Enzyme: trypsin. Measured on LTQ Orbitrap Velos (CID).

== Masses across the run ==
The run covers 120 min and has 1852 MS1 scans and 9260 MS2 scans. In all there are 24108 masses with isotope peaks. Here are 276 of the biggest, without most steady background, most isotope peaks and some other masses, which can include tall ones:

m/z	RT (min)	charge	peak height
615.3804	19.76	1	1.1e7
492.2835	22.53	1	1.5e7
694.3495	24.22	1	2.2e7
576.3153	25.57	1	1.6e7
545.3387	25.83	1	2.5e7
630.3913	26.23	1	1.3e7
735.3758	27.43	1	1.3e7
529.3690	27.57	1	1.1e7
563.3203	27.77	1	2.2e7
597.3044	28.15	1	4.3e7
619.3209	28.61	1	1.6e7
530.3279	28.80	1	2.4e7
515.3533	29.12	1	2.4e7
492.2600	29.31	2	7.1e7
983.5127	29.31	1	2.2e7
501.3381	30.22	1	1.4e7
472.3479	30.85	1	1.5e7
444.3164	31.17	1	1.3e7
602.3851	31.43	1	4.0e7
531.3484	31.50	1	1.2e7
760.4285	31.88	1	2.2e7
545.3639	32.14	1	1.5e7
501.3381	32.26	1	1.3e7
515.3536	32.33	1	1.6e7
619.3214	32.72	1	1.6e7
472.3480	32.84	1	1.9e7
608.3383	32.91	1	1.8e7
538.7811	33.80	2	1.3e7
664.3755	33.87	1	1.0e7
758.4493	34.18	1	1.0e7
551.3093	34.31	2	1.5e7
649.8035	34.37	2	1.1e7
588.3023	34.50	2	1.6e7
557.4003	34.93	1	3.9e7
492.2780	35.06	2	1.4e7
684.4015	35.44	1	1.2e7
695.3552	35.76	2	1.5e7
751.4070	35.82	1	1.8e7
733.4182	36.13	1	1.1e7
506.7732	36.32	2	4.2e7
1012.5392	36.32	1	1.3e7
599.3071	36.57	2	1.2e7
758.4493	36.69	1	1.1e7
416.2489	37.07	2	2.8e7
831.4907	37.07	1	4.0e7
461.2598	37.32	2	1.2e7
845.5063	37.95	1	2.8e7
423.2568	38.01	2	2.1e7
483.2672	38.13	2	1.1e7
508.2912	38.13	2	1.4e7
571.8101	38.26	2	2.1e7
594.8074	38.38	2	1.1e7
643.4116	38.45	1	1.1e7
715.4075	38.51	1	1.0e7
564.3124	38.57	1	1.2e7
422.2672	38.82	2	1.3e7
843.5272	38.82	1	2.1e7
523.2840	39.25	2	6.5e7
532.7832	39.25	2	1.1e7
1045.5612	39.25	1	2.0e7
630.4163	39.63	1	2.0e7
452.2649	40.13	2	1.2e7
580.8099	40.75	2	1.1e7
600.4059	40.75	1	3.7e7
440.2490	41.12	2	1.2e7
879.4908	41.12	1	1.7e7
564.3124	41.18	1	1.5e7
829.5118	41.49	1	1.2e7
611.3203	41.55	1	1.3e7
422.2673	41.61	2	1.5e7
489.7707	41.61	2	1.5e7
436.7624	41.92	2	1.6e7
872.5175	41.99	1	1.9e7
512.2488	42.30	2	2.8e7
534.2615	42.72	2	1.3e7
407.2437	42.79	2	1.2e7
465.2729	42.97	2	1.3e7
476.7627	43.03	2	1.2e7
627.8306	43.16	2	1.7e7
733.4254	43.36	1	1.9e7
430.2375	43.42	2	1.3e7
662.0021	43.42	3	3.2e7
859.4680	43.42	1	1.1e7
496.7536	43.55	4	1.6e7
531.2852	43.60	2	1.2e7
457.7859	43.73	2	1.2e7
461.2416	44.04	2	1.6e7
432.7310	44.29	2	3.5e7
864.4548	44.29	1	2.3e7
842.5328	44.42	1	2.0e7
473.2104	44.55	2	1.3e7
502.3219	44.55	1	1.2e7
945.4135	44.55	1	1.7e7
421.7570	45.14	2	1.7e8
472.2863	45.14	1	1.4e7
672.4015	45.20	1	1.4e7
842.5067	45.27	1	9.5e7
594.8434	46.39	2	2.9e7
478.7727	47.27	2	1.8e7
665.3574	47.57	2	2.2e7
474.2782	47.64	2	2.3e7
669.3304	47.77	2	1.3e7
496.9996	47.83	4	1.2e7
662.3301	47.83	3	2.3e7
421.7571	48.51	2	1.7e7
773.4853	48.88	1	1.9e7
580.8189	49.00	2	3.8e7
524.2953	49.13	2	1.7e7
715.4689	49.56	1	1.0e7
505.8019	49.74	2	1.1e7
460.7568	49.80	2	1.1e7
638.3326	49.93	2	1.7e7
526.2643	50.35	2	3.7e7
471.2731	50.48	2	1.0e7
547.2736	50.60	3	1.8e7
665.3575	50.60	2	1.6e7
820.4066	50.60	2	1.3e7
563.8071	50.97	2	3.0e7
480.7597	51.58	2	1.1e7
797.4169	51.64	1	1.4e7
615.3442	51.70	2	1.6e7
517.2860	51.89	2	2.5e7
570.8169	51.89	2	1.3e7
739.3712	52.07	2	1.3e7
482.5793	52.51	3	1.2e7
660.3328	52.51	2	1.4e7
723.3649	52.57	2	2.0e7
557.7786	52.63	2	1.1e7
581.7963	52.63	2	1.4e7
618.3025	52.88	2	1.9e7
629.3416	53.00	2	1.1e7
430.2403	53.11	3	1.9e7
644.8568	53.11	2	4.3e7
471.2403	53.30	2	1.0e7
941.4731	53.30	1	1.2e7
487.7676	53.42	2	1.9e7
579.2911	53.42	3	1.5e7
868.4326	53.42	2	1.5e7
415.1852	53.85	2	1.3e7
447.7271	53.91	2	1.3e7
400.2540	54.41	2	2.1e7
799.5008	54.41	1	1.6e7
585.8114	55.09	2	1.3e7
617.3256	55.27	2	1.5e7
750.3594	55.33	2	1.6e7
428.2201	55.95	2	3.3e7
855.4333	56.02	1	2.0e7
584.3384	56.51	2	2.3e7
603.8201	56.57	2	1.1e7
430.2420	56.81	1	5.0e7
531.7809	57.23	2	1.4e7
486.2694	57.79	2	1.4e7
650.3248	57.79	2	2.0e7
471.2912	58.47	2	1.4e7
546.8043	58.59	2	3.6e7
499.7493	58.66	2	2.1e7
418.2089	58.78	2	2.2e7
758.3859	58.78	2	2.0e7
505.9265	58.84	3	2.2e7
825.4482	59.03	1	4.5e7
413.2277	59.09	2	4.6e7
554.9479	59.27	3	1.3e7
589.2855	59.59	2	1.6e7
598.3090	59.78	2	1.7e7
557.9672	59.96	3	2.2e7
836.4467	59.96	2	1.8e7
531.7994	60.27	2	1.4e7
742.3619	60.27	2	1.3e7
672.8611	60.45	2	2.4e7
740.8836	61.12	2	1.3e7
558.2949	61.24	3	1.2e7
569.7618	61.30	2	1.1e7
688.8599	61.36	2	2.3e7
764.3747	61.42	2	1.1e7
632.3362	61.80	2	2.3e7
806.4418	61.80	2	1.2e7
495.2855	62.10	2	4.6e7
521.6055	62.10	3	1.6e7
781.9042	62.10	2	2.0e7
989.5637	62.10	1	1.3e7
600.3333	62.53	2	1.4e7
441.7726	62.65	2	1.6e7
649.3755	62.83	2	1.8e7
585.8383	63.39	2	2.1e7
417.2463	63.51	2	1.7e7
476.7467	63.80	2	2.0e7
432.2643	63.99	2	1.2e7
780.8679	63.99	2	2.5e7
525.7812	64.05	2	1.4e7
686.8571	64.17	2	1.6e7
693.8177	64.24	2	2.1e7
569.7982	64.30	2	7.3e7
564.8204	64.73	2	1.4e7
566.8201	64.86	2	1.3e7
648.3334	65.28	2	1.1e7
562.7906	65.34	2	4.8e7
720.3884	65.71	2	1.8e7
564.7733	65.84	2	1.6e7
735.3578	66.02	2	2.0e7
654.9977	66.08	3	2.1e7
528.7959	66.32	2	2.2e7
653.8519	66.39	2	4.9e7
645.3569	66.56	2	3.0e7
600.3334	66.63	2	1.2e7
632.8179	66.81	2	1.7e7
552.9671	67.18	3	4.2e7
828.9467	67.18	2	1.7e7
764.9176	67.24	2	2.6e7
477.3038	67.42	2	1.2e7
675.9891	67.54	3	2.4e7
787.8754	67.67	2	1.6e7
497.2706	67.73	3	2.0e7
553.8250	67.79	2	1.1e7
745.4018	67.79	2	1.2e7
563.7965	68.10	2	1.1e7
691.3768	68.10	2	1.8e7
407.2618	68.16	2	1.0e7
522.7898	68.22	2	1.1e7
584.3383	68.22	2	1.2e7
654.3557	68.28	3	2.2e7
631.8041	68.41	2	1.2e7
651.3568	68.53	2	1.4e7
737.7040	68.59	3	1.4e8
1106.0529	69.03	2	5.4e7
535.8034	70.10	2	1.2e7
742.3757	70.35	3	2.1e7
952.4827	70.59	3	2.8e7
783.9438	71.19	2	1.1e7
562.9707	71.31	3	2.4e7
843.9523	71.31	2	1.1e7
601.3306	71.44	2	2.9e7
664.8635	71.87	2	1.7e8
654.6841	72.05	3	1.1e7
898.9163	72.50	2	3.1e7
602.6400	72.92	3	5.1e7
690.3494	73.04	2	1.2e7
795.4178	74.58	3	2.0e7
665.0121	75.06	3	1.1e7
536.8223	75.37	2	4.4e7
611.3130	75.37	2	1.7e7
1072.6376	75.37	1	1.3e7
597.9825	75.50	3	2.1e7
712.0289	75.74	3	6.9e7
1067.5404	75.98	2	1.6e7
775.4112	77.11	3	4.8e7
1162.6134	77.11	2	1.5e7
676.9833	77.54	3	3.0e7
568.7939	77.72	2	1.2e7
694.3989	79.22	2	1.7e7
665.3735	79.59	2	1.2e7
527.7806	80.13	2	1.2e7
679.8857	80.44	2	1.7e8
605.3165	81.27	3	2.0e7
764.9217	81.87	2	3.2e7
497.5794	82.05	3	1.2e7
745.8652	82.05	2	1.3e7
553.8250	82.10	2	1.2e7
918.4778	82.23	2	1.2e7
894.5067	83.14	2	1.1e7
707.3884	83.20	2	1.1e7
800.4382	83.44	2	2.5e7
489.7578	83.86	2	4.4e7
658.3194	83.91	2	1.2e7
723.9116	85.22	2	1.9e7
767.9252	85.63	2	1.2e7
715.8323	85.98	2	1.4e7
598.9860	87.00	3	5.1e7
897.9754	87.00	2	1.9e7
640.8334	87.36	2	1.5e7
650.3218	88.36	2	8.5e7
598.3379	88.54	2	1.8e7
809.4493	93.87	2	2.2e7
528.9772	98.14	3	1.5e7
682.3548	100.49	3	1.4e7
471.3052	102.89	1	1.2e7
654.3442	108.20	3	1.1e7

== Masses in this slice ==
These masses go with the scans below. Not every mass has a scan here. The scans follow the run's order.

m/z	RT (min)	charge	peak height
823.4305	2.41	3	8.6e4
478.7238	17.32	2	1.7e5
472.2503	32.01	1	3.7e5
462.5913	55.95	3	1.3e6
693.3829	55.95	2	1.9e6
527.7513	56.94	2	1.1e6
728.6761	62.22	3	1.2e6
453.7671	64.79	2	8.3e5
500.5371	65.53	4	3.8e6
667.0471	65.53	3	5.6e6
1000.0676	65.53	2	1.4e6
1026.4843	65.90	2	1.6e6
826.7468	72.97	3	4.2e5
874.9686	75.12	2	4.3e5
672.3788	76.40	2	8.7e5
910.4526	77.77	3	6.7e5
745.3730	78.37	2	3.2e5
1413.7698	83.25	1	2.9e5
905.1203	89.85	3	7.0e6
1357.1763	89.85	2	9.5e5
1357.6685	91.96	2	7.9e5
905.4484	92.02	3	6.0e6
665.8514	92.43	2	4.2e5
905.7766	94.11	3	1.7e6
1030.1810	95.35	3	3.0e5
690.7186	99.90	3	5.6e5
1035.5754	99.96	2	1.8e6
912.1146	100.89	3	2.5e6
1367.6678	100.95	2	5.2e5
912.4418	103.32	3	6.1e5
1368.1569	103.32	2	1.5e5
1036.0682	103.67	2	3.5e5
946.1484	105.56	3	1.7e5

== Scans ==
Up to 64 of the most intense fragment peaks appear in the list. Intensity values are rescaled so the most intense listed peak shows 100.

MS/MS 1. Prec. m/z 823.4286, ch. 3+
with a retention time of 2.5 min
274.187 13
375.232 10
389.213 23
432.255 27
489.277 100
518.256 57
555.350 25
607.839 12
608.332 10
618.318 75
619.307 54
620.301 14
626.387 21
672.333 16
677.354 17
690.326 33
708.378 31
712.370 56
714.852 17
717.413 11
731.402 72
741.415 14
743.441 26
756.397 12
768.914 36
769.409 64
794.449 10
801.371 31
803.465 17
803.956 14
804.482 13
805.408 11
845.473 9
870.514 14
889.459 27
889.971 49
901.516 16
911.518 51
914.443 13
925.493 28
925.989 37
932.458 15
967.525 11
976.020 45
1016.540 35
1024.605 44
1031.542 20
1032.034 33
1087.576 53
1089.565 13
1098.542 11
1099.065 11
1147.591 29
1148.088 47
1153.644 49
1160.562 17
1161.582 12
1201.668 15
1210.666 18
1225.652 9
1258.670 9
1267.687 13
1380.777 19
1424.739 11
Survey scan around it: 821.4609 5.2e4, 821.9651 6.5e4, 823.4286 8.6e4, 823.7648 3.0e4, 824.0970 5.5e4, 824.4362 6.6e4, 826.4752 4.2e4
Putative IDs:
#1 ALVLNLEENEVGAALLEATEDVR (prob. 60%)
Fragment ions: 274.187 (y2), 389.213 (y3), 518.256 (y4), 619.307 (y5), 932.458 (y8), 672.333 (y6-H2O), 801.371 (y7-H2O)

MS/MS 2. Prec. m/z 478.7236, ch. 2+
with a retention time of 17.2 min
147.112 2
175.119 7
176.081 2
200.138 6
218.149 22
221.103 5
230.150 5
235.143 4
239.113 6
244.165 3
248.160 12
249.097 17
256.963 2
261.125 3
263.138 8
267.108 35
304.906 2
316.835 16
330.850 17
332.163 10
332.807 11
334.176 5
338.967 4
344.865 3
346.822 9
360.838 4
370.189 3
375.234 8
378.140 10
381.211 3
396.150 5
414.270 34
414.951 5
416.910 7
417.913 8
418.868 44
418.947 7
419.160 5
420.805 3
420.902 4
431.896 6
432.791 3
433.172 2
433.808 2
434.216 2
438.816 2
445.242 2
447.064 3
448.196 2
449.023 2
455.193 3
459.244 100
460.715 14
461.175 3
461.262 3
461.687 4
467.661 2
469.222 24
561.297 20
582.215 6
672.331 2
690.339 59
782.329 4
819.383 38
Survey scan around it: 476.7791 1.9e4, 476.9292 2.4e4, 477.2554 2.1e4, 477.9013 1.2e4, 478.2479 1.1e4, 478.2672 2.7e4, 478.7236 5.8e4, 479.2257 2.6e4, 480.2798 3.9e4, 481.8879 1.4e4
Putative IDs:
#1 HEEGETVR (prob. 99%)
Fragment ions: 175.119 (y1), 375.234 (y3), 561.297 (y5), 690.339 (y6), 819.383 (y7), 267.108 (b2), 396.150 (b3), 582.215 (b5), 782.329 (b7), 672.331 (y6-H2O), 249.097 (b2-H2O), 378.140 (b3-H2O), 239.113 (a2)

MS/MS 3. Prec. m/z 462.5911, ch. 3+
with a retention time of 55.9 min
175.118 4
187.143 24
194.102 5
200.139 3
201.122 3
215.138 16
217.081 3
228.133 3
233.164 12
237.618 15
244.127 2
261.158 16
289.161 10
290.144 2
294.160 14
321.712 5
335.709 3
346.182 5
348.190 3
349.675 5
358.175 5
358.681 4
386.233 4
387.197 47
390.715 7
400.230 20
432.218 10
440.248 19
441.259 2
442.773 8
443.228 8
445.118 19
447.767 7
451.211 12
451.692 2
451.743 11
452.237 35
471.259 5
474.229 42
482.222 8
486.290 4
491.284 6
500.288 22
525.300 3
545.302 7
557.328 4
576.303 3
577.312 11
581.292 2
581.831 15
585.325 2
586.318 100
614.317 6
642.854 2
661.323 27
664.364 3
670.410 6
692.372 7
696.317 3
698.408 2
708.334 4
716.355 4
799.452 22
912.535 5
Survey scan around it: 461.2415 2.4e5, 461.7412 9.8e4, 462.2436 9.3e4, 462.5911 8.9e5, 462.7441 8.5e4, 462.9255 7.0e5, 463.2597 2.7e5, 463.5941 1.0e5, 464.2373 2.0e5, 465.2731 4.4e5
Putative IDs:
#1 TLDKVIEISPDR (prob. 99%)
Fragment ions: 175.118 (y1), 290.144 (y2), 387.197 (y3), 194.102 (y3++), 474.229 (y4), 237.618 (y4++), 294.160 (y5++), 716.355 (y6), 358.681 (y6++), 586.318 (y10++), 642.854 (y11++), 215.138 (b2), 557.328 (b5), 670.410 (b6), 335.709 (b6++), 799.452 (b7), 400.230 (b7++), 912.535 (b8), 500.288 (b9++), 349.675 (y6-H2O++), 577.312 (y10-H2O++), 440.248 (b4-H2O), 447.767 (b8-H2O++), 491.284 (b9-H2O++), 187.143 (a2), 201.122 (internal-IS), 244.127 (internal-DK)

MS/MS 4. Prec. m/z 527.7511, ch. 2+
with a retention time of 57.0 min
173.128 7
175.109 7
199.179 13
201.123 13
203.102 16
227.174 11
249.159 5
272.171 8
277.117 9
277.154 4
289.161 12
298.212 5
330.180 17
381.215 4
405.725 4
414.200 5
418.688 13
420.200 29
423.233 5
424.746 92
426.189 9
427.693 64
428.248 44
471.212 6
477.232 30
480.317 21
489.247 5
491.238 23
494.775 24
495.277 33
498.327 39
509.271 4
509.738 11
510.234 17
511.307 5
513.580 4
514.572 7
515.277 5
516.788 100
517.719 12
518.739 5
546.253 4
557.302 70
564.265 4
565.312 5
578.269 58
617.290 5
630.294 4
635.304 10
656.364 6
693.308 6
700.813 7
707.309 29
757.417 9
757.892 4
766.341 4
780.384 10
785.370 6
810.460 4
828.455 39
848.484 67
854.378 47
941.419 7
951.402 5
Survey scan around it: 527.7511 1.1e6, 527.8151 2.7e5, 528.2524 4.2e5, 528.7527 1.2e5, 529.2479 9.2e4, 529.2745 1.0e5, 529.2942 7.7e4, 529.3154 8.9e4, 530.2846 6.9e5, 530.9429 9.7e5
Putative IDs:
#1 LSFESAMNR (prob. 99%)
Fragment ions: 289.161 (y2), 420.200 (y3), 491.238 (y4), 578.269 (y5), 707.309 (y6), 854.378 (y7), 427.693 (y7++), 941.419 (y8), 471.212 (y8++), 201.123 (b2), 477.232 (b4), 564.265 (b5), 635.304 (b6), 766.341 (b7), 418.688 (y7-H2O++), 330.180 (b3-H2O), 546.253 (b5-H2O), 617.290 (b6-H2O), 173.128 (a2)

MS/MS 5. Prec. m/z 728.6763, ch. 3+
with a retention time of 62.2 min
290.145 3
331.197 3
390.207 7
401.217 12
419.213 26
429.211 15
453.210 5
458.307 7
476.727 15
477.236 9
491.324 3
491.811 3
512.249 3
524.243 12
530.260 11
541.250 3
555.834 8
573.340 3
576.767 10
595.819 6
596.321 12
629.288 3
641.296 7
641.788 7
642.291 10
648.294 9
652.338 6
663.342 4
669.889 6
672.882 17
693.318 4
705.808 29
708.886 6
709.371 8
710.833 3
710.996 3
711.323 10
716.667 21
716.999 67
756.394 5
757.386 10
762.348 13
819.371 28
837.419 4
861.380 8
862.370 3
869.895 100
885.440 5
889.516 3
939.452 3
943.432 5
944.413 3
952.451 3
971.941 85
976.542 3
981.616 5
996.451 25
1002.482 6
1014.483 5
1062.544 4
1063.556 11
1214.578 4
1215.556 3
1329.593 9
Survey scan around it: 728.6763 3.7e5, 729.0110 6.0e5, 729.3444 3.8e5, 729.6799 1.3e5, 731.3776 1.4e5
Putative IDs:
#1 QIGFTNIEEAEDGQKAYDR (prob. 99%)
Fragment ions: 290.145 (y2), 453.210 (y3), 524.243 (y4), 652.338 (y5), 837.419 (y7), 419.213 (y7++), 952.451 (y8), 476.727 (y8++), 541.250 (y9++), 576.767 (y10++), 705.808 (y12++), 762.348 (y13++), 819.371 (y14++), 869.895 (y15++), 943.432 (y16++), 629.288 (y16+++), 971.941 (y17++), 648.294 (y17+++), 861.380 (y15-NH3++), 429.211 (b4-NH3), 530.260 (b5-NH3), 756.394 (b7-H2O), 757.386 (b7-NH3), 885.440 (b8-H2O), 1014.483 (b9-H2O), 1214.578 (b11-H2O), 1215.556 (b11-NH3), 1329.593 (b12-H2O), 996.451 (b18-H2O++)

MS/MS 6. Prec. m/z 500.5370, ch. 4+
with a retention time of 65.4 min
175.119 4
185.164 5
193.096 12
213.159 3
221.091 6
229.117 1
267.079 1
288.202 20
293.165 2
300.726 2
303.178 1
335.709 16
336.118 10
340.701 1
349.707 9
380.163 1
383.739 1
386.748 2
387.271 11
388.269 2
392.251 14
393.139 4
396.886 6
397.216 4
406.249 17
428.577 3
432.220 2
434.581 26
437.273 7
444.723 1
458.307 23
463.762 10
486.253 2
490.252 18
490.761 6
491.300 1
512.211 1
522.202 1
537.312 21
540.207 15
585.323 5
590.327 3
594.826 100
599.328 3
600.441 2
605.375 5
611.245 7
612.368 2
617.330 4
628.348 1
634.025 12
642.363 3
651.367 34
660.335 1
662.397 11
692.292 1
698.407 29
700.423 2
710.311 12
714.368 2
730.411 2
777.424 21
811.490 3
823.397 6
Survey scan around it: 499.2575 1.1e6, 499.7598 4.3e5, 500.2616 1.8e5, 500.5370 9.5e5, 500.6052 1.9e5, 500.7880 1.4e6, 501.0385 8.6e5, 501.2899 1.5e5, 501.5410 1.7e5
Putative IDs:
#1 VIKEDILDAETGDVILKK (prob. 99%)
Fragment ions: 600.441 (y5), 300.726 (y5++), 386.748 (y7++), 437.273 (y8++), 537.312 (y10++), 594.826 (y11++), 396.886 (y11+++), 651.367 (y12++), 434.581 (y12+++), 634.025 (y17+++), 213.159 (b2), 585.323 (b5), 293.165 (b5++), 698.407 (b6), 349.707 (b6++), 811.490 (b7), 406.249 (b7++), 463.762 (b8++), 642.363 (y12-H2O++), 340.701 (b6-H2O++), 185.164 (a2), 229.117 (internal-DI), 486.253 (internal-IKED)

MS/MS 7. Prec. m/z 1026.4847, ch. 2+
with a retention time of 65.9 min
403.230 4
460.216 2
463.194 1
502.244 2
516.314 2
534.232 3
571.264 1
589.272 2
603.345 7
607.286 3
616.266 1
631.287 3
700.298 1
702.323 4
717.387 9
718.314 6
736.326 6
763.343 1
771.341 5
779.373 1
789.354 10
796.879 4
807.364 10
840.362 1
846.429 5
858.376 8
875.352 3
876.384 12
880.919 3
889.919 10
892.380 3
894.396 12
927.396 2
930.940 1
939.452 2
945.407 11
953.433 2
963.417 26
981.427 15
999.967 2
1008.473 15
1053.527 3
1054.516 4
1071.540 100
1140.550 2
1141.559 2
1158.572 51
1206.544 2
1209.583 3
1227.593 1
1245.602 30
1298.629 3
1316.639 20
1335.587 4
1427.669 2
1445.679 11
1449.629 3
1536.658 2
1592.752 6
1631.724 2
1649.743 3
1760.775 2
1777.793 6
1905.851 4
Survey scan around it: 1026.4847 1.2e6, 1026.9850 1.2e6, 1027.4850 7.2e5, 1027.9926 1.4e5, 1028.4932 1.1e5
Putative IDs:
#1 SSVWFEASSPQENSLQGAK (prob. 99%)
Fragment ions: 403.230 (y4), 516.314 (y5), 603.345 (y6), 717.387 (y7), 846.429 (y8), 1071.540 (y10), 1158.572 (y11), 1245.602 (y12), 1316.639 (y13), 1445.679 (y14), 1592.752 (y15), 796.879 (y15++), 889.919 (y16++), 939.452 (y17++), 460.216 (b4), 607.286 (b5), 736.326 (b6), 807.364 (b7), 894.396 (b8), 981.427 (b9), 1206.544 (b11), 1335.587 (b12), 1449.629 (b13), 1536.658 (b14), 1649.743 (b15), 1777.793 (b16), 1905.851 (b18), 1053.527 (y10-H2O), 1054.516 (y10-NH3), 1227.593 (y12-H2O), 1298.629 (y13-H2O), 1427.669 (y14-H2O), 880.919 (y16-H2O++), 930.940 (y17-NH3++), 589.272 (b5-H2O), 718.314 (b6-H2O), 789.354 (b7-H2O), 876.384 (b8-H2O), 963.417 (b9-H2O), 1631.724 (b15-H2O), 1760.775 (b16-NH3), 779.373 (a7), 953.433 (a9), 463.194 (internal-WFE), 534.232 (internal-WFEA)

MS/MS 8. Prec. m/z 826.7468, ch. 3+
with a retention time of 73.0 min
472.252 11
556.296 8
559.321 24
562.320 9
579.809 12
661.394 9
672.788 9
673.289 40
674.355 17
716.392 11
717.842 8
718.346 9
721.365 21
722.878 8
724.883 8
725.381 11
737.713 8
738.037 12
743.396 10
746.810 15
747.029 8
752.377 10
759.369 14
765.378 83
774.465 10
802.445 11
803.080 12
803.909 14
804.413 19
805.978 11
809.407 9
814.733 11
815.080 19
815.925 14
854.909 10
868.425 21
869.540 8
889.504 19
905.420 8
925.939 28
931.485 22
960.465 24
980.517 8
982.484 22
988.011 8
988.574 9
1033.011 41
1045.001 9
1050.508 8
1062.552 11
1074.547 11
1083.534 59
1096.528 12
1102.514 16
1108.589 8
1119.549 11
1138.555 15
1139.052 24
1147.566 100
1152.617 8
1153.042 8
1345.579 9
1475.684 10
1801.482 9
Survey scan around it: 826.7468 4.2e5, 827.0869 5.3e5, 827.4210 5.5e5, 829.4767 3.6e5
Putative IDs:
#1 AIGATTLDEYRENIEKDAALER (prob. 90%)
Fragment ions: 559.321 (y5), 674.355 (y6), 802.445 (y7), 931.485 (y8), 579.809 (y10++), 803.909 (y13++), 868.425 (y14++), 925.939 (y15++), 982.484 (y16++), 1033.011 (y17++), 1083.534 (y18++), 1147.566 (y20++), 743.396 (b8), 717.842 (b13++), 960.465 (b17++), 1074.547 (y18-H2O++), 1138.555 (y20-H2O++), 1139.052 (y20-NH3++), 725.381 (b8-H2O), 765.378 (b14-H2O++), 718.346 (b13++ 13C), 804.413 (y13++ 13C)

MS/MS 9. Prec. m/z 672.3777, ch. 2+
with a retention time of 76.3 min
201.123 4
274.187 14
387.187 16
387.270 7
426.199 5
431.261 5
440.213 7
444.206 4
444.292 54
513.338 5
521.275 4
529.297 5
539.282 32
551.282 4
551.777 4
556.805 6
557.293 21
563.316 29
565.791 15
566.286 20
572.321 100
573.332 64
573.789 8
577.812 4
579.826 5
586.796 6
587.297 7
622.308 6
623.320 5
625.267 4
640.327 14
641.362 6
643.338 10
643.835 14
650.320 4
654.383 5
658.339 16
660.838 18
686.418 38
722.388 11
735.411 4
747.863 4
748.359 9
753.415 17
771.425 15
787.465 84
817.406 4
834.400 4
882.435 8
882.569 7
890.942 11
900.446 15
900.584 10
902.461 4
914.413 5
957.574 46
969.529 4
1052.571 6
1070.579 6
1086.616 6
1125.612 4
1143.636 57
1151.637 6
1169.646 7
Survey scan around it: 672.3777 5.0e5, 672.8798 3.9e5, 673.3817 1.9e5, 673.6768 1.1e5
Putative IDs:
#1 TVGEGLTLEGLVR (prob. 99%)
Fragment ions: 274.187 (y2), 387.270 (y3), 444.292 (y4), 573.332 (y5), 686.418 (y6), 787.465 (y7), 957.574 (y9), 1086.616 (y10), 1143.636 (y11), 572.321 (y11++), 201.123 (b2), 387.187 (b4), 444.206 (b5), 557.293 (b6), 658.339 (b7), 771.425 (b8), 1070.579 (b11), 1169.646 (b12), 1125.612 (y11-H2O), 563.316 (y11-H2O++), 426.199 (b5-H2O), 539.282 (b6-H2O), 640.327 (b7-H2O), 753.415 (b8-H2O), 1052.571 (b11-H2O), 1151.637 (b12-H2O), 529.297 (a6)

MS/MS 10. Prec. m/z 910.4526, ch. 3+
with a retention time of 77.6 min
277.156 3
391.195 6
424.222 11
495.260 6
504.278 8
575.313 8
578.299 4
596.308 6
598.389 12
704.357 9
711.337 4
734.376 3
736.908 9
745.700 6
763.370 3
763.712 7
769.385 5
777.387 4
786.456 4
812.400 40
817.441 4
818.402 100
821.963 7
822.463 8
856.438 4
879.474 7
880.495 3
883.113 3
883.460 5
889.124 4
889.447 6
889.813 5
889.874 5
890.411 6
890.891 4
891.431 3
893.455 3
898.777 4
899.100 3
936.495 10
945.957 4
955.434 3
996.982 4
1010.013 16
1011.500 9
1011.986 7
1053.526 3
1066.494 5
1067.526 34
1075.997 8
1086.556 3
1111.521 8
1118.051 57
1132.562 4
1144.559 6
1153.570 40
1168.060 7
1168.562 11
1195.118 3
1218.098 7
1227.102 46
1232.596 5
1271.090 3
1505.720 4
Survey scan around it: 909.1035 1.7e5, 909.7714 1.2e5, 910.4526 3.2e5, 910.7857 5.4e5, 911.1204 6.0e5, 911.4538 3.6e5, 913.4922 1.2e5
Putative IDs:
#1 YIFATDM[Oxidation]NDAVNQFVEKEPGVVVK (prob. 90%)
Fragment ions: 598.389 (y6), 736.908 (y13++), 821.963 (y15++), 879.474 (y16++), 936.495 (y17++), 1010.013 (y18++), 1067.526 (y19++), 1118.051 (y20++), 1153.570 (y21++), 769.385 (y21+++), 1227.102 (y22++), 818.402 (y22+++), 277.156 (b2), 424.222 (b3), 495.260 (b4), 596.308 (b5), 711.337 (b6), 1066.494 (b18++), 1144.559 (y21-H2O++), 1218.098 (y22-H2O++), 578.299 (b5-H2O), 889.124 (p-CH4SO+++), 504.278 (internal-FVEK), 822.463 (y15++ 13C)

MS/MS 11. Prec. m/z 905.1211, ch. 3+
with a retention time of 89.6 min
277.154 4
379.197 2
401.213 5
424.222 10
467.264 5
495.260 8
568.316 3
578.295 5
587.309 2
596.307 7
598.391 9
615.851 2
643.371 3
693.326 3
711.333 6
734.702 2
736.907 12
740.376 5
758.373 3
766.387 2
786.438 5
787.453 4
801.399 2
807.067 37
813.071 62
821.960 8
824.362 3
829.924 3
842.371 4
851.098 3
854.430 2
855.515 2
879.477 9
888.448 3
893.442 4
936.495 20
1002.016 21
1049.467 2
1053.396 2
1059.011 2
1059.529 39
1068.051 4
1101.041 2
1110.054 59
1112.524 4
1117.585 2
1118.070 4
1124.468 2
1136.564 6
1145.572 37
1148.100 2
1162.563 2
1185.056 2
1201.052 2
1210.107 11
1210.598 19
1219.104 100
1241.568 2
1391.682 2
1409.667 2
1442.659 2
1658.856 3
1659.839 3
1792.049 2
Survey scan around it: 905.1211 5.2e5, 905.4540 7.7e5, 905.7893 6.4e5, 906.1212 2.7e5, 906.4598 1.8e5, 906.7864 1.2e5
Against scan 10, the neutral mass is about 15.99 Da lighter. Shared peaks include that scan's b4, b5, b6, y6, y13++, y15++, y16++ and y17++. Moved by the same mass, divided by the ion's charge: scan 10's y18++ to 1002.016, y19++ to 1059.529, y20++ to 1110.054, y21++ to 1145.572, y22++ to 1219.104.
Putative IDs:
#1 YIFATDMNDAVNQFVEKEPGVVVK (prob. 99%)
Fragment ions: 598.391 (y6), 615.851 (y11++), 736.907 (y13++), 786.438 (y14++), 821.960 (y15++), 879.477 (y16++), 936.495 (y17++), 1002.016 (y18++), 1059.529 (y19++), 1110.054 (y20++), 1145.572 (y21++), 1219.104 (y22++), 813.071 (y22+++), 277.154 (b2), 424.222 (b3), 495.260 (b4), 596.307 (b5), 711.333 (b6), 842.371 (b7), 1185.056 (b21++), 1101.041 (y20-H2O++), 1136.564 (y21-H2O++), 1210.107 (y22-H2O++), 1210.598 (y22-NH3++), 578.295 (b5-H2O), 693.326 (b6-H2O), 824.362 (b7-H2O), 1124.468 (b10-H2O), 467.264 (a4)

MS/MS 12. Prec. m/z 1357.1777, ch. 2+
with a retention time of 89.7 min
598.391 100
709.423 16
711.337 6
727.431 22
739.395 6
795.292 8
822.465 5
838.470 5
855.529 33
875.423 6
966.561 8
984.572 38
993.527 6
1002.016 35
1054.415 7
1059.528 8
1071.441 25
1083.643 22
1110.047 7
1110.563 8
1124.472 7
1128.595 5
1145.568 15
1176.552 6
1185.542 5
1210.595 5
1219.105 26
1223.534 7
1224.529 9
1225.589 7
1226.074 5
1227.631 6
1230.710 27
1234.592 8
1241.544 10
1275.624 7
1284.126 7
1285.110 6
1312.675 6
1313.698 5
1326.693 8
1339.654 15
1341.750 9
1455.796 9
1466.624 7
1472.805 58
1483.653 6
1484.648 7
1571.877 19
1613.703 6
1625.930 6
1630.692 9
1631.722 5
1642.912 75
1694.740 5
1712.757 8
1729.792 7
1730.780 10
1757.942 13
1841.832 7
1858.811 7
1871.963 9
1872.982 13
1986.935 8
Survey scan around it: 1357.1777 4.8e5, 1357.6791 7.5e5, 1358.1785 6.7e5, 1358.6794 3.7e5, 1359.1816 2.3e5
The same neutral mass as scan 11, at another charge and at about the same time. Shared peaks include scan 11's b6, y6, y18++, y19++, y20++, y21++ and y22++.
Putative IDs:
#1 YIFATDMNDAVNQFVEKEPGVVVK (prob. 99%)
Fragment ions: 598.391 (y6), 727.431 (y7), 855.529 (y8), 984.572 (y9), 1083.643 (y10), 1230.710 (y11), 1472.805 (y13), 1571.877 (y14), 1642.912 (y15), 1757.942 (y16), 1871.963 (y17), 1002.016 (y18++), 1059.528 (y19++), 1110.047 (y20++), 1145.568 (y21++), 1219.105 (y22++), 711.337 (b6), 1071.441 (b9), 1241.544 (b11), 1483.653 (b13), 1630.692 (b14), 1729.792 (b15), 1858.811 (b16), 1986.935 (b17), 1234.592 (b22++), 1284.126 (b23++), 709.423 (y7-H2O), 966.561 (y9-H2O), 1341.750 (y12-NH3), 1455.796 (y13-NH3), 1210.595 (y22-NH3++), 1054.415 (b9-NH3), 1124.472 (b10-H2O), 1223.534 (b11-H2O), 1224.529 (b11-NH3), 1466.624 (b13-NH3), 1613.703 (b14-NH3), 1712.757 (b15-NH3), 1176.552 (b21-NH3++), 1225.589 (b22-H2O++), 1226.074 (b22-NH3++), 1484.648 (b13 13C), 1872.982 (y17 13C)

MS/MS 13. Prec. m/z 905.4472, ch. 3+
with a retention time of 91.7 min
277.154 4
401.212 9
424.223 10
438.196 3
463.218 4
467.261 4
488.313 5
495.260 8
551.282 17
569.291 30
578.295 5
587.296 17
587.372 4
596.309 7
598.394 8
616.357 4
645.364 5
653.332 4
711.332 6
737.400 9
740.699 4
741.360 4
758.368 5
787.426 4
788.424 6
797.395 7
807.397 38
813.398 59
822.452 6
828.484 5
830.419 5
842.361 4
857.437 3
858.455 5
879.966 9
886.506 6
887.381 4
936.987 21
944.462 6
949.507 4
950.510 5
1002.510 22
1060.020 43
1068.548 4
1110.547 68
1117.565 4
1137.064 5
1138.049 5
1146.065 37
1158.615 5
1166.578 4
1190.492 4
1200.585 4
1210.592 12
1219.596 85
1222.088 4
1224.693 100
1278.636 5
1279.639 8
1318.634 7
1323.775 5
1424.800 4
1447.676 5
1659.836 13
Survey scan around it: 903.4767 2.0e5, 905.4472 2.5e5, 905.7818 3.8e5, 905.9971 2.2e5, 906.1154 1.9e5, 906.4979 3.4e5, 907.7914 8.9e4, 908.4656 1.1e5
Putative IDs:
#1 YIFATDMNDAVNQ[Deamidated]FVEKEPGVVVK (prob. 40%)
#2 YIFATDMNDAVN[Deamidated]QFVEKEPGVVVK (prob. 40%)
Positional isomers that this scan does not fully resolve.
Fragment ions for the leading candidate: 598.394 (y6), 737.400 (y13++), 822.452 (y15++), 879.966 (y16++), 936.987 (y17++), 1002.510 (y18++), 1060.020 (y19++), 1110.547 (y20++), 1146.065 (y21++), 1219.596 (y22++), 813.398 (y22+++), 277.154 (b2), 424.223 (b3), 495.260 (b4), 596.309 (b5), 711.332 (b6), 1137.064 (y21-H2O++), 1210.592 (y22-H2O++), 578.295 (b5-H2O), 467.261 (a4)

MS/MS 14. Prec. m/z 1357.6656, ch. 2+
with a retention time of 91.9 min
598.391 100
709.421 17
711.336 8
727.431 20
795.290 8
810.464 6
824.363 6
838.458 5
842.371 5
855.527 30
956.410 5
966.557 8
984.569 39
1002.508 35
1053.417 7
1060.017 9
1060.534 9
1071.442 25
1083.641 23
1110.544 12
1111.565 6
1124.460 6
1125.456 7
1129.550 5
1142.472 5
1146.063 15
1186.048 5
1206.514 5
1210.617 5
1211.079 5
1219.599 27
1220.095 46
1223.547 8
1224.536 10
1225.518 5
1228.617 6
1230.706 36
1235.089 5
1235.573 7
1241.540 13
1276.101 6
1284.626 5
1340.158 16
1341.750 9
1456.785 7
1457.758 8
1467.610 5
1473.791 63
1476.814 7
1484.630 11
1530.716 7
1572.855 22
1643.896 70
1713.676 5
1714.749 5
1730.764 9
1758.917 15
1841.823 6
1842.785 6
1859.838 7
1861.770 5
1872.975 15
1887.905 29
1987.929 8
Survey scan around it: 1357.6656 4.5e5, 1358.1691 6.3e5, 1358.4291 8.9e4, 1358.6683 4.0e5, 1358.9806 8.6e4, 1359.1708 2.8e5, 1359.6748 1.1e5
Relative to scan 11, this peptide measures about 0.98 Da heavier. Shared peaks include scan 11's b6, b7 and y6. Moved by the same mass, divided by the ion's charge: scan 11's y18++ to 1002.508, y19++ to 1060.017, y20++ to 1110.544, y21++ to 1146.063, y22++ to 1219.599.
Putative IDs:
#1 YIFATDMNDAVNQ[Deamidated]FVEKEPGVVVK (prob. 90%)
#2 YIFATDMNDAVN[Deamidated]QFVEKEPGVVVK (prob. 5%)
Positional isomers that this scan does not fully resolve.
Fragment ions for the leading candidate: 598.391 (y6), 727.431 (y7), 855.527 (y8), 984.569 (y9), 1083.641 (y10), 1230.706 (y11), 1473.791 (y13), 1572.855 (y14), 1643.896 (y15), 1758.917 (y16), 1872.975 (y17), 1002.508 (y18++), 1060.017 (y19++), 1110.544 (y20++), 1146.063 (y21++), 1219.599 (y22++), 711.336 (b6), 842.371 (b7), 956.410 (b8), 1071.442 (b9), 1142.472 (b10), 1241.540 (b11), 1484.630 (b13), 1730.764 (b15), 1987.929 (b17), 1235.089 (b22++), 1284.626 (b23++), 709.421 (y7-H2O), 966.557 (y9-H2O), 1341.750 (y12-H2O), 1456.785 (y13-NH3), 1211.079 (y22-NH3++), 824.363 (b7-H2O), 1053.417 (b9-H2O), 1124.460 (b10-H2O), 1125.456 (b10-NH3), 1223.547 (b11-H2O), 1224.536 (b11-NH3), 1467.610 (b13-NH3), 1841.823 (b16-H2O), 1842.785 (b16-NH3), 1276.101 (b23-NH3++), 1220.095 (y22++ 13C)

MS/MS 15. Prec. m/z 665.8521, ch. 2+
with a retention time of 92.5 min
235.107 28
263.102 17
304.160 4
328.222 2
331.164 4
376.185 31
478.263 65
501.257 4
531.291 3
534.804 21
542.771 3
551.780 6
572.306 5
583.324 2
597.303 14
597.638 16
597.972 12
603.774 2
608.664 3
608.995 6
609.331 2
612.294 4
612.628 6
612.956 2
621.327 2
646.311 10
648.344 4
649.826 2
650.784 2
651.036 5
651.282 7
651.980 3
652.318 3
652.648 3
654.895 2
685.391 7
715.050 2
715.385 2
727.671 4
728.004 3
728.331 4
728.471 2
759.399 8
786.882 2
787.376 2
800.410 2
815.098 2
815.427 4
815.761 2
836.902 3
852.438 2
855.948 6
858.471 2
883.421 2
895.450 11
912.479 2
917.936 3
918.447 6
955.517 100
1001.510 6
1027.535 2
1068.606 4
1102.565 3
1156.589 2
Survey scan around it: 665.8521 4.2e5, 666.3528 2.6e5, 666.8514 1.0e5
Putative IDs:
#1 DFLPVLDNLER (prob. 99%)
Fragment ions: 304.160 (y2), 531.291 (y4), 646.311 (y5), 759.399 (y6), 858.471 (y7), 955.517 (y8), 478.263 (y8++), 1068.606 (y9), 534.804 (y9++), 263.102 (b2), 376.185 (b3), 572.306 (b5), 685.391 (b6), 800.410 (b7), 1027.535 (b9), 1156.589 (b10), 235.107 (a2)

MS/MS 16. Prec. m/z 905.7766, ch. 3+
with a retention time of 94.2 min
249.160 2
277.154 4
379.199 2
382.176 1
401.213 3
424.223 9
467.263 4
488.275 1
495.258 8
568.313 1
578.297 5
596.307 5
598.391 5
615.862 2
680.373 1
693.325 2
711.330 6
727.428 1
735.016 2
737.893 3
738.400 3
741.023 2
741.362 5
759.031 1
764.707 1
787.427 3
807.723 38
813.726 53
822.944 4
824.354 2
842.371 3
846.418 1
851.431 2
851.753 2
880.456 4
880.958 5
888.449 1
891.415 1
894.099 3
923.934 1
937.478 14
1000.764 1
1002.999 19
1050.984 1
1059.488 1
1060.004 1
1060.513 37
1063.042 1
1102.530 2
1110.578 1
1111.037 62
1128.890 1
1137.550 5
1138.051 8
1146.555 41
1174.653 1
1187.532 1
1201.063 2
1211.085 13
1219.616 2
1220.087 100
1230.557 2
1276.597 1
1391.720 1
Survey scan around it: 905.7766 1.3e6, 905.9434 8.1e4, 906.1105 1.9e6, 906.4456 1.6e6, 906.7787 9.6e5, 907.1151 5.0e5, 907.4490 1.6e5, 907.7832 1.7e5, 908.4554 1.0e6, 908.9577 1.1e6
Against scan 14, this peptide measures about 0.99 Da heavier. Shared peaks include scan 14's b6, b7, y6 and y7. Moved by the same mass, divided by the ion's charge: that scan's y18++ to 1002.999, y19++ to 1060.513, y20++ to 1111.037, y21++ to 1146.555, y22++ to 1220.087.
Putative IDs:
#1 YIFATDMNDAVN[Deamidated]Q[Deamidated]FVEKEPGVVVK (prob. 98%)
Fragment ions: 598.391 (y6), 727.428 (y7), 615.862 (y11++), 680.373 (y12++), 737.893 (y13++), 787.427 (y14++), 822.944 (y15++), 880.456 (y16++), 937.478 (y17++), 1002.999 (y18++), 1060.513 (y19++), 1111.037 (y20++), 1146.555 (y21++), 764.707 (y21+++), 1220.087 (y22++), 813.726 (y22+++), 277.154 (b2), 424.223 (b3), 495.258 (b4), 596.307 (b5), 711.330 (b6), 842.371 (b7), 1102.530 (y20-NH3++), 1137.550 (y21-H2O++), 1138.051 (y21-NH3++), 1211.085 (y22-H2O++), 578.297 (b5-H2O), 693.325 (b6-H2O), 1276.597 (b23-NH3++), 249.160 (a2), 467.263 (a4), 568.313 (a5), 738.400 (y13++ 13C), 880.958 (y16++ 13C)

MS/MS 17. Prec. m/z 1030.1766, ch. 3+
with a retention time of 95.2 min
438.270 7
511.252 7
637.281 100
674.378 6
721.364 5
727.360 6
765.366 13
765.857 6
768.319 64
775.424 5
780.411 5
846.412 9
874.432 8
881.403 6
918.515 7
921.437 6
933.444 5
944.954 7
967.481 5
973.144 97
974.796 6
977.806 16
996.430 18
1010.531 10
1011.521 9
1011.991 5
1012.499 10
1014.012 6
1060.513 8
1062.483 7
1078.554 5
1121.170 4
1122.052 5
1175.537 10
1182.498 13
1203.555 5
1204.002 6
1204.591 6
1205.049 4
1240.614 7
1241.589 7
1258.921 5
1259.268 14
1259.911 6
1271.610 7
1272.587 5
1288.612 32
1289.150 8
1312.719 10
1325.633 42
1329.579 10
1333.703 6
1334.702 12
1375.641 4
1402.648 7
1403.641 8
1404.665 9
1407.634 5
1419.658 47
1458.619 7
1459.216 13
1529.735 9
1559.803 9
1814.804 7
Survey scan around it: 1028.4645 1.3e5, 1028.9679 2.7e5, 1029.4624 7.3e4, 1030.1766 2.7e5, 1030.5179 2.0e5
Putative IDs: none found

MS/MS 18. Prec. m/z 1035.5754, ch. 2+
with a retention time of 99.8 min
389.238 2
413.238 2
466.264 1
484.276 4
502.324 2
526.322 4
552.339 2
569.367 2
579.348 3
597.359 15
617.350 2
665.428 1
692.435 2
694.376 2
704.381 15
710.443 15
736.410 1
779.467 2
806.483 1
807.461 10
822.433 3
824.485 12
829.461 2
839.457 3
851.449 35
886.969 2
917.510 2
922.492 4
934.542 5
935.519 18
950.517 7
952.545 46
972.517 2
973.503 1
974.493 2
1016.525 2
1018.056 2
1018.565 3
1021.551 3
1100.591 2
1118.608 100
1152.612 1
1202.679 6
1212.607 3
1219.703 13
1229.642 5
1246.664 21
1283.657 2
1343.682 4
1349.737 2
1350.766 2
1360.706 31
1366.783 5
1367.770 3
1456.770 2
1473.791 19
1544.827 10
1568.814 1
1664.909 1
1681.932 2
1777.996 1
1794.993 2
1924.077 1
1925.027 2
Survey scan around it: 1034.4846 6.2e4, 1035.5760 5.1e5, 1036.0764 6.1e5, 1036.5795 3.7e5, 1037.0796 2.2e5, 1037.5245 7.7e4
Putative IDs:
#1 ILADLALNQPAVFSDLLEK (prob. 99%)
Fragment ions: 389.238 (y3), 502.324 (y4), 617.350 (y5), 704.381 (y6), 851.449 (y7), 950.517 (y8), 1021.551 (y9), 1118.608 (y10), 1246.664 (y11), 1360.706 (y12), 1473.791 (y13), 1544.827 (y14), 829.461 (y15++), 886.969 (y16++), 922.492 (y17++), 413.238 (b4), 526.322 (b5), 597.359 (b6), 710.443 (b7), 824.485 (b8), 952.545 (b9), 1219.703 (b12), 1568.814 (b15), 1794.993 (b17), 1100.591 (y10-H2O), 1229.642 (y11-NH3), 1343.682 (y12-NH3), 1456.770 (y13-NH3), 579.348 (b6-H2O), 692.435 (b7-H2O), 806.483 (b8-H2O), 807.461 (b8-NH3), 934.542 (b9-H2O), 935.519 (b9-NH3), 1202.679 (b12-NH3), 1349.737 (b13-NH3), 569.367 (a6)

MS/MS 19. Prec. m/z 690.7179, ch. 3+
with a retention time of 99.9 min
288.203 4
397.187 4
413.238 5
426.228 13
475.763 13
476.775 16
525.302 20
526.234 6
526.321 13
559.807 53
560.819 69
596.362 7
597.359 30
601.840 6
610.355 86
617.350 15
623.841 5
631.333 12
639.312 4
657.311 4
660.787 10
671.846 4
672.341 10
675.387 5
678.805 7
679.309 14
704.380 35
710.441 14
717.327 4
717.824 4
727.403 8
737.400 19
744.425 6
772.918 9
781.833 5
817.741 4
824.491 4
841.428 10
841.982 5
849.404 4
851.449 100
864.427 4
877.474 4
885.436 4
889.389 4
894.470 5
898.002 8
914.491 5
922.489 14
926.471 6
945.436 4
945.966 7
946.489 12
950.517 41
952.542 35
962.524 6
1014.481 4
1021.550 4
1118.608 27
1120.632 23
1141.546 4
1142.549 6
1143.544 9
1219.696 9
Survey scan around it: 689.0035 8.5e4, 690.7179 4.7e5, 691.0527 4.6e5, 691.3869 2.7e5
The same neutral mass as scan 18, in a different charge state and at about the same time. The peaks in common include scan 18's b12, y5, y6, y7, y8, y9, y10 and y17++.
Putative IDs:
#1 ILADLALNQPAVFSDLLEK (prob. 99%)
Fragment ions: 617.350 (y5), 704.380 (y6), 851.449 (y7), 426.228 (y7++), 950.517 (y8), 475.763 (y8++), 1021.550 (y9), 1118.608 (y10), 559.807 (y10++), 623.841 (y11++), 737.400 (y13++), 772.918 (y14++), 922.489 (y17++), 413.238 (b4), 526.321 (b5), 597.359 (b6), 710.441 (b7), 824.491 (b8), 952.542 (b9), 1120.632 (b11), 1219.696 (b12), 671.846 (y12-H2O++), 672.341 (y12-NH3++)

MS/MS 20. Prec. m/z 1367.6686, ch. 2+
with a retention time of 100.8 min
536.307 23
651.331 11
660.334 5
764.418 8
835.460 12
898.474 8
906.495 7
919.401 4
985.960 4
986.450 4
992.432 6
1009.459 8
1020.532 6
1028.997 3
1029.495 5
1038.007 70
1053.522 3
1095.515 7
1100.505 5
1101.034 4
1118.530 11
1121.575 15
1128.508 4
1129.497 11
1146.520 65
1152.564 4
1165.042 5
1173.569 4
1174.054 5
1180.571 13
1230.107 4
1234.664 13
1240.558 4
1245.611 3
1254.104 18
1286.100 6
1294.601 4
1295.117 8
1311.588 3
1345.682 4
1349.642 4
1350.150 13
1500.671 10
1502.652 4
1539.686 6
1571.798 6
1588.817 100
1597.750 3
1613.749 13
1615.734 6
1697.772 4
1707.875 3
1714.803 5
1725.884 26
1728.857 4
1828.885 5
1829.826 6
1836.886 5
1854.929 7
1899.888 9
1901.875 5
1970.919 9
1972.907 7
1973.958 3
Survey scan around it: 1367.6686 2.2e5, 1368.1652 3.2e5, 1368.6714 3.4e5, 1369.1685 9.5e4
Putative IDs:
#1 NIFGIDGYEHPQELTNAALDFIEK (prob. 99%)
Fragment ions: 536.307 (y4), 651.331 (y5), 764.418 (y6), 835.460 (y7), 906.495 (y8), 1020.532 (y9), 1121.575 (y10), 1234.664 (y11), 1588.817 (y14), 1725.884 (y15), 1854.929 (y16), 1038.007 (y18++), 1095.515 (y19++), 1180.571 (y21++), 1254.104 (y22++), 660.334 (b6), 1009.459 (b9), 1146.520 (b10), 1500.671 (b13), 1613.749 (b14), 1714.803 (b15), 1899.888 (b17), 1970.919 (b18), 985.960 (b18++), 1173.569 (b21++), 1230.107 (b22++), 1294.601 (b23++), 1345.682 (y12-H2O), 1571.798 (y14-NH3), 1707.875 (y15-H2O), 1836.886 (y16-H2O), 1028.997 (y18-H2O++), 1029.495 (y18-NH3++), 992.432 (b9-NH3), 1128.508 (b10-H2O), 1129.497 (b10-NH3), 1697.772 (b15-NH3), 1165.042 (b21-NH3++), 1286.100 (b23-NH3++), 1118.530 (a10)

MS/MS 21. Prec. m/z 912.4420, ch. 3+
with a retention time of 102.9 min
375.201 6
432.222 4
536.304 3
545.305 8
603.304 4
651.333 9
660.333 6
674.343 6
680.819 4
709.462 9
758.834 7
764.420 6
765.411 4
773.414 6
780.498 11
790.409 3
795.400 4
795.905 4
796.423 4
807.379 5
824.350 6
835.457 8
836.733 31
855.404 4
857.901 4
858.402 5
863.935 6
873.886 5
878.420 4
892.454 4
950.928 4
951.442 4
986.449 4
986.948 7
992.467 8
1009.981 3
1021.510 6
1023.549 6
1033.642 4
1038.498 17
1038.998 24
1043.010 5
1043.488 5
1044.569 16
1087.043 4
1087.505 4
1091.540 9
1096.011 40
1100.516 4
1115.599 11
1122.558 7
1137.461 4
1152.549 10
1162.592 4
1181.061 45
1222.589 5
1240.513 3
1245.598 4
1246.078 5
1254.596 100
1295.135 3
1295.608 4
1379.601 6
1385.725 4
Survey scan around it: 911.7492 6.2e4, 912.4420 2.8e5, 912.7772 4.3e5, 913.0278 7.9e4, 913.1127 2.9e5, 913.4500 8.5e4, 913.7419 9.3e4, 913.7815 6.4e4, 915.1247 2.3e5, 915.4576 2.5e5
Compared with scan 20, this peptide measures about 0.98 Da heavier. Recurring here: scan 20's b6, y4, y5, y6 and y7. Shifted by that mass, divided by the ion's charge: that scan's b18++ to 986.449, y9 to 1021.510, y10 to 1122.558, y18++ to 1038.498, y19++ to 1096.011.
Putative IDs:
#1 NIFGIDGYEHPQELTN[Deamidated]AALDFIEK (prob. 95%)
Fragment ions: 536.304 (y4), 651.333 (y5), 764.420 (y6), 835.457 (y7), 1021.510 (y9), 1122.558 (y10), 795.400 (y14++), 863.935 (y15++), 1009.981 (y17++), 1038.498 (y18++), 1096.011 (y19++), 1152.549 (y20++), 1181.061 (y21++), 1254.596 (y22++), 836.733 (y22+++), 375.201 (b3), 432.222 (b4), 545.305 (b5), 660.333 (b6), 807.379 (b14++), 857.901 (b15++), 950.928 (b17++), 986.449 (b18++), 1043.010 (b19++), 1100.516 (b20++), 674.343 (y12-NH3++), 1087.505 (y19-NH3++), 1245.598 (y22-H2O++), 1246.078 (y22-NH3++), 795.905 (y14++ 13C), 858.402 (b15++ 13C), 986.948 (b18++ 13C), 1038.998 (y18++ 13C)

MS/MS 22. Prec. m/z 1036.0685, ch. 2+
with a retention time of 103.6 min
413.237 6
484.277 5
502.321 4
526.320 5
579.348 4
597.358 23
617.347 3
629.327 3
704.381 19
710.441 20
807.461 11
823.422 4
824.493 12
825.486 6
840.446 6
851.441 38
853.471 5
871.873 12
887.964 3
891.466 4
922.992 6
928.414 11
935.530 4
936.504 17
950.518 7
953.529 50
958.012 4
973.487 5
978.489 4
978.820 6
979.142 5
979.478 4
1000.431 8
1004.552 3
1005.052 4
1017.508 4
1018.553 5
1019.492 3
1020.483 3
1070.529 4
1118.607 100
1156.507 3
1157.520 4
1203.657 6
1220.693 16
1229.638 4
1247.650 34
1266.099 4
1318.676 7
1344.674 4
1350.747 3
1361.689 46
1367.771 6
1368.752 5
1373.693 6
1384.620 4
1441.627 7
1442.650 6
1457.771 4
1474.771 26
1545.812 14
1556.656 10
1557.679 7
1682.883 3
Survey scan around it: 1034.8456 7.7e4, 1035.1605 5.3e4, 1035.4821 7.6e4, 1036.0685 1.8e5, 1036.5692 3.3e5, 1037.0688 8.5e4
Compared with scan 18, this peptide measures about 0.99 Da heavier. Shared peaks include scan 18's b7, b8, y4, y5, y6, y7, y8 and y10. Shifted by that mass: that scan's b9 to 953.529, b12 to 1220.693, y11 to 1247.650, y12 to 1361.689, y13 to 1474.771.
Putative IDs:
#1 ILADLALNQ[Deamidated]PAVFSDLLEK (prob. 99%)
Fragment ions: 502.321 (y4), 617.347 (y5), 704.381 (y6), 851.441 (y7), 950.518 (y8), 1118.607 (y10), 1247.650 (y11), 1361.689 (y12), 1474.771 (y13), 1545.812 (y14), 922.992 (y17++), 413.237 (b4), 526.320 (b5), 597.358 (b6), 710.441 (b7), 824.493 (b8), 953.529 (b9), 1220.693 (b12), 1367.771 (b13), 1682.883 (b16), 1229.638 (y11-H2O), 1344.674 (y12-NH3), 579.348 (b6-H2O), 807.461 (b8-NH3), 935.530 (b9-H2O), 936.504 (b9-NH3), 1203.657 (b12-NH3)

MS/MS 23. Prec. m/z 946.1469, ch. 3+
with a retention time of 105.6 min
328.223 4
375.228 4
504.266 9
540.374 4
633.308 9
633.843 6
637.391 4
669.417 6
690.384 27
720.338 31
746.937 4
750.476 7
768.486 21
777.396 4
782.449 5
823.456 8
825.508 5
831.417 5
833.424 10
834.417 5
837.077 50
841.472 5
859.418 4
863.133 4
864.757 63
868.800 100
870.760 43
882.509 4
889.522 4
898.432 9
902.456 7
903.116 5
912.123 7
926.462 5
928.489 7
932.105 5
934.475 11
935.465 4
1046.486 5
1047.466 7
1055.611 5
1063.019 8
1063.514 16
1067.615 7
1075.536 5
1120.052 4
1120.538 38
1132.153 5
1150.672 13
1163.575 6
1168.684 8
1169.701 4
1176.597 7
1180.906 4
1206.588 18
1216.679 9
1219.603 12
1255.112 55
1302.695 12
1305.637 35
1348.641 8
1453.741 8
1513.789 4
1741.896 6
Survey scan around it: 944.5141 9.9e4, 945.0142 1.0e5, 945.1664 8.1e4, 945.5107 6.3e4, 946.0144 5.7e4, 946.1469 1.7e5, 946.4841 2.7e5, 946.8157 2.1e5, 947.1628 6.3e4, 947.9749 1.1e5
Putative IDs:
#1 ILTPSSLETVADEQ[Deamidated]IASLYRNEVMR (prob. 45%)
#2 ILTPSSLETVADEQIASLYRN[Deamidated]EVMR (prob. 35%)
Positional isomers that this scan does not fully resolve.
Fragment ions for the leading candidate: 898.432 (y15++), 1063.019 (y18++), 1206.588 (y21++), 1255.112 (y22++), 837.077 (y22+++), 1305.637 (y23++), 870.760 (y23+++), 328.223 (b3), 841.472 (b8), 823.456 (b8-H2O), 1063.514 (y18++ 13C)

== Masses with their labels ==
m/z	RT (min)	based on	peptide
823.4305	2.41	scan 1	ALVLNLEENEVGAALLEATEDVR (uncertain)
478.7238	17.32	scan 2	HEEGETVR
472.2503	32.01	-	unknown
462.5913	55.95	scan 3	TLDKVIEISPDR
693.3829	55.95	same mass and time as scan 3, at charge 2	TLDKVIEISPDR
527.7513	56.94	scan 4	LSFESAMNR
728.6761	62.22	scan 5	QIGFTNIEEAEDGQKAYDR
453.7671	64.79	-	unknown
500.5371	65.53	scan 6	VIKEDILDAETGDVILKK
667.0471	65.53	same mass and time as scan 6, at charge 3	VIKEDILDAETGDVILKK
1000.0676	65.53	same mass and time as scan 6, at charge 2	VIKEDILDAETGDVILKK
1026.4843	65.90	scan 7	SSVWFEASSPQENSLQGAK
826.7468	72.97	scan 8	AIGATTLDEYRENIEKDAALER
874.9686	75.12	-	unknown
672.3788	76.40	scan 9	TVGEGLTLEGLVR
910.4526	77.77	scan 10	YIFATDM[Oxidation]NDAVNQFVEKEPGVVVK
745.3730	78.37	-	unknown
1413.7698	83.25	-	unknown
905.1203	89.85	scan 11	YIFATDMNDAVNQFVEKEPGVVVK
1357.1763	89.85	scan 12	YIFATDMNDAVNQFVEKEPGVVVK
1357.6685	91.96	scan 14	YIFATDMNDAVNQ[Deamidated]FVEKEPGVVVK (site uncertain)
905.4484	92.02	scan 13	YIFATDMNDAVNQ[Deamidated]FVEKEPGVVVK (only a guess)
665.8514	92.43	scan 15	DFLPVLDNLER
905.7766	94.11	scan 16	YIFATDMNDAVN[Deamidated]Q[Deamidated]FVEKEPGVVVK
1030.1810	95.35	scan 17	unknown
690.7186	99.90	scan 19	ILADLALNQPAVFSDLLEK
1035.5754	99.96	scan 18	ILADLALNQPAVFSDLLEK
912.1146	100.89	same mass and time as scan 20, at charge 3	NIFGIDGYEHPQELTNAALDFIEK
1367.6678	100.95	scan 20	NIFGIDGYEHPQELTNAALDFIEK
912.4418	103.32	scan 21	NIFGIDGYEHPQELTN[Deamidated]AALDFIEK
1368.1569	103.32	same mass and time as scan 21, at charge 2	NIFGIDGYEHPQELTN[Deamidated]AALDFIEK
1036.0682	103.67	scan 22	ILADLALNQ[Deamidated]PAVFSDLLEK
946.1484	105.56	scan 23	ILTPSSLETVADEQ[Deamidated]IASLYRNEVMR (only a guess)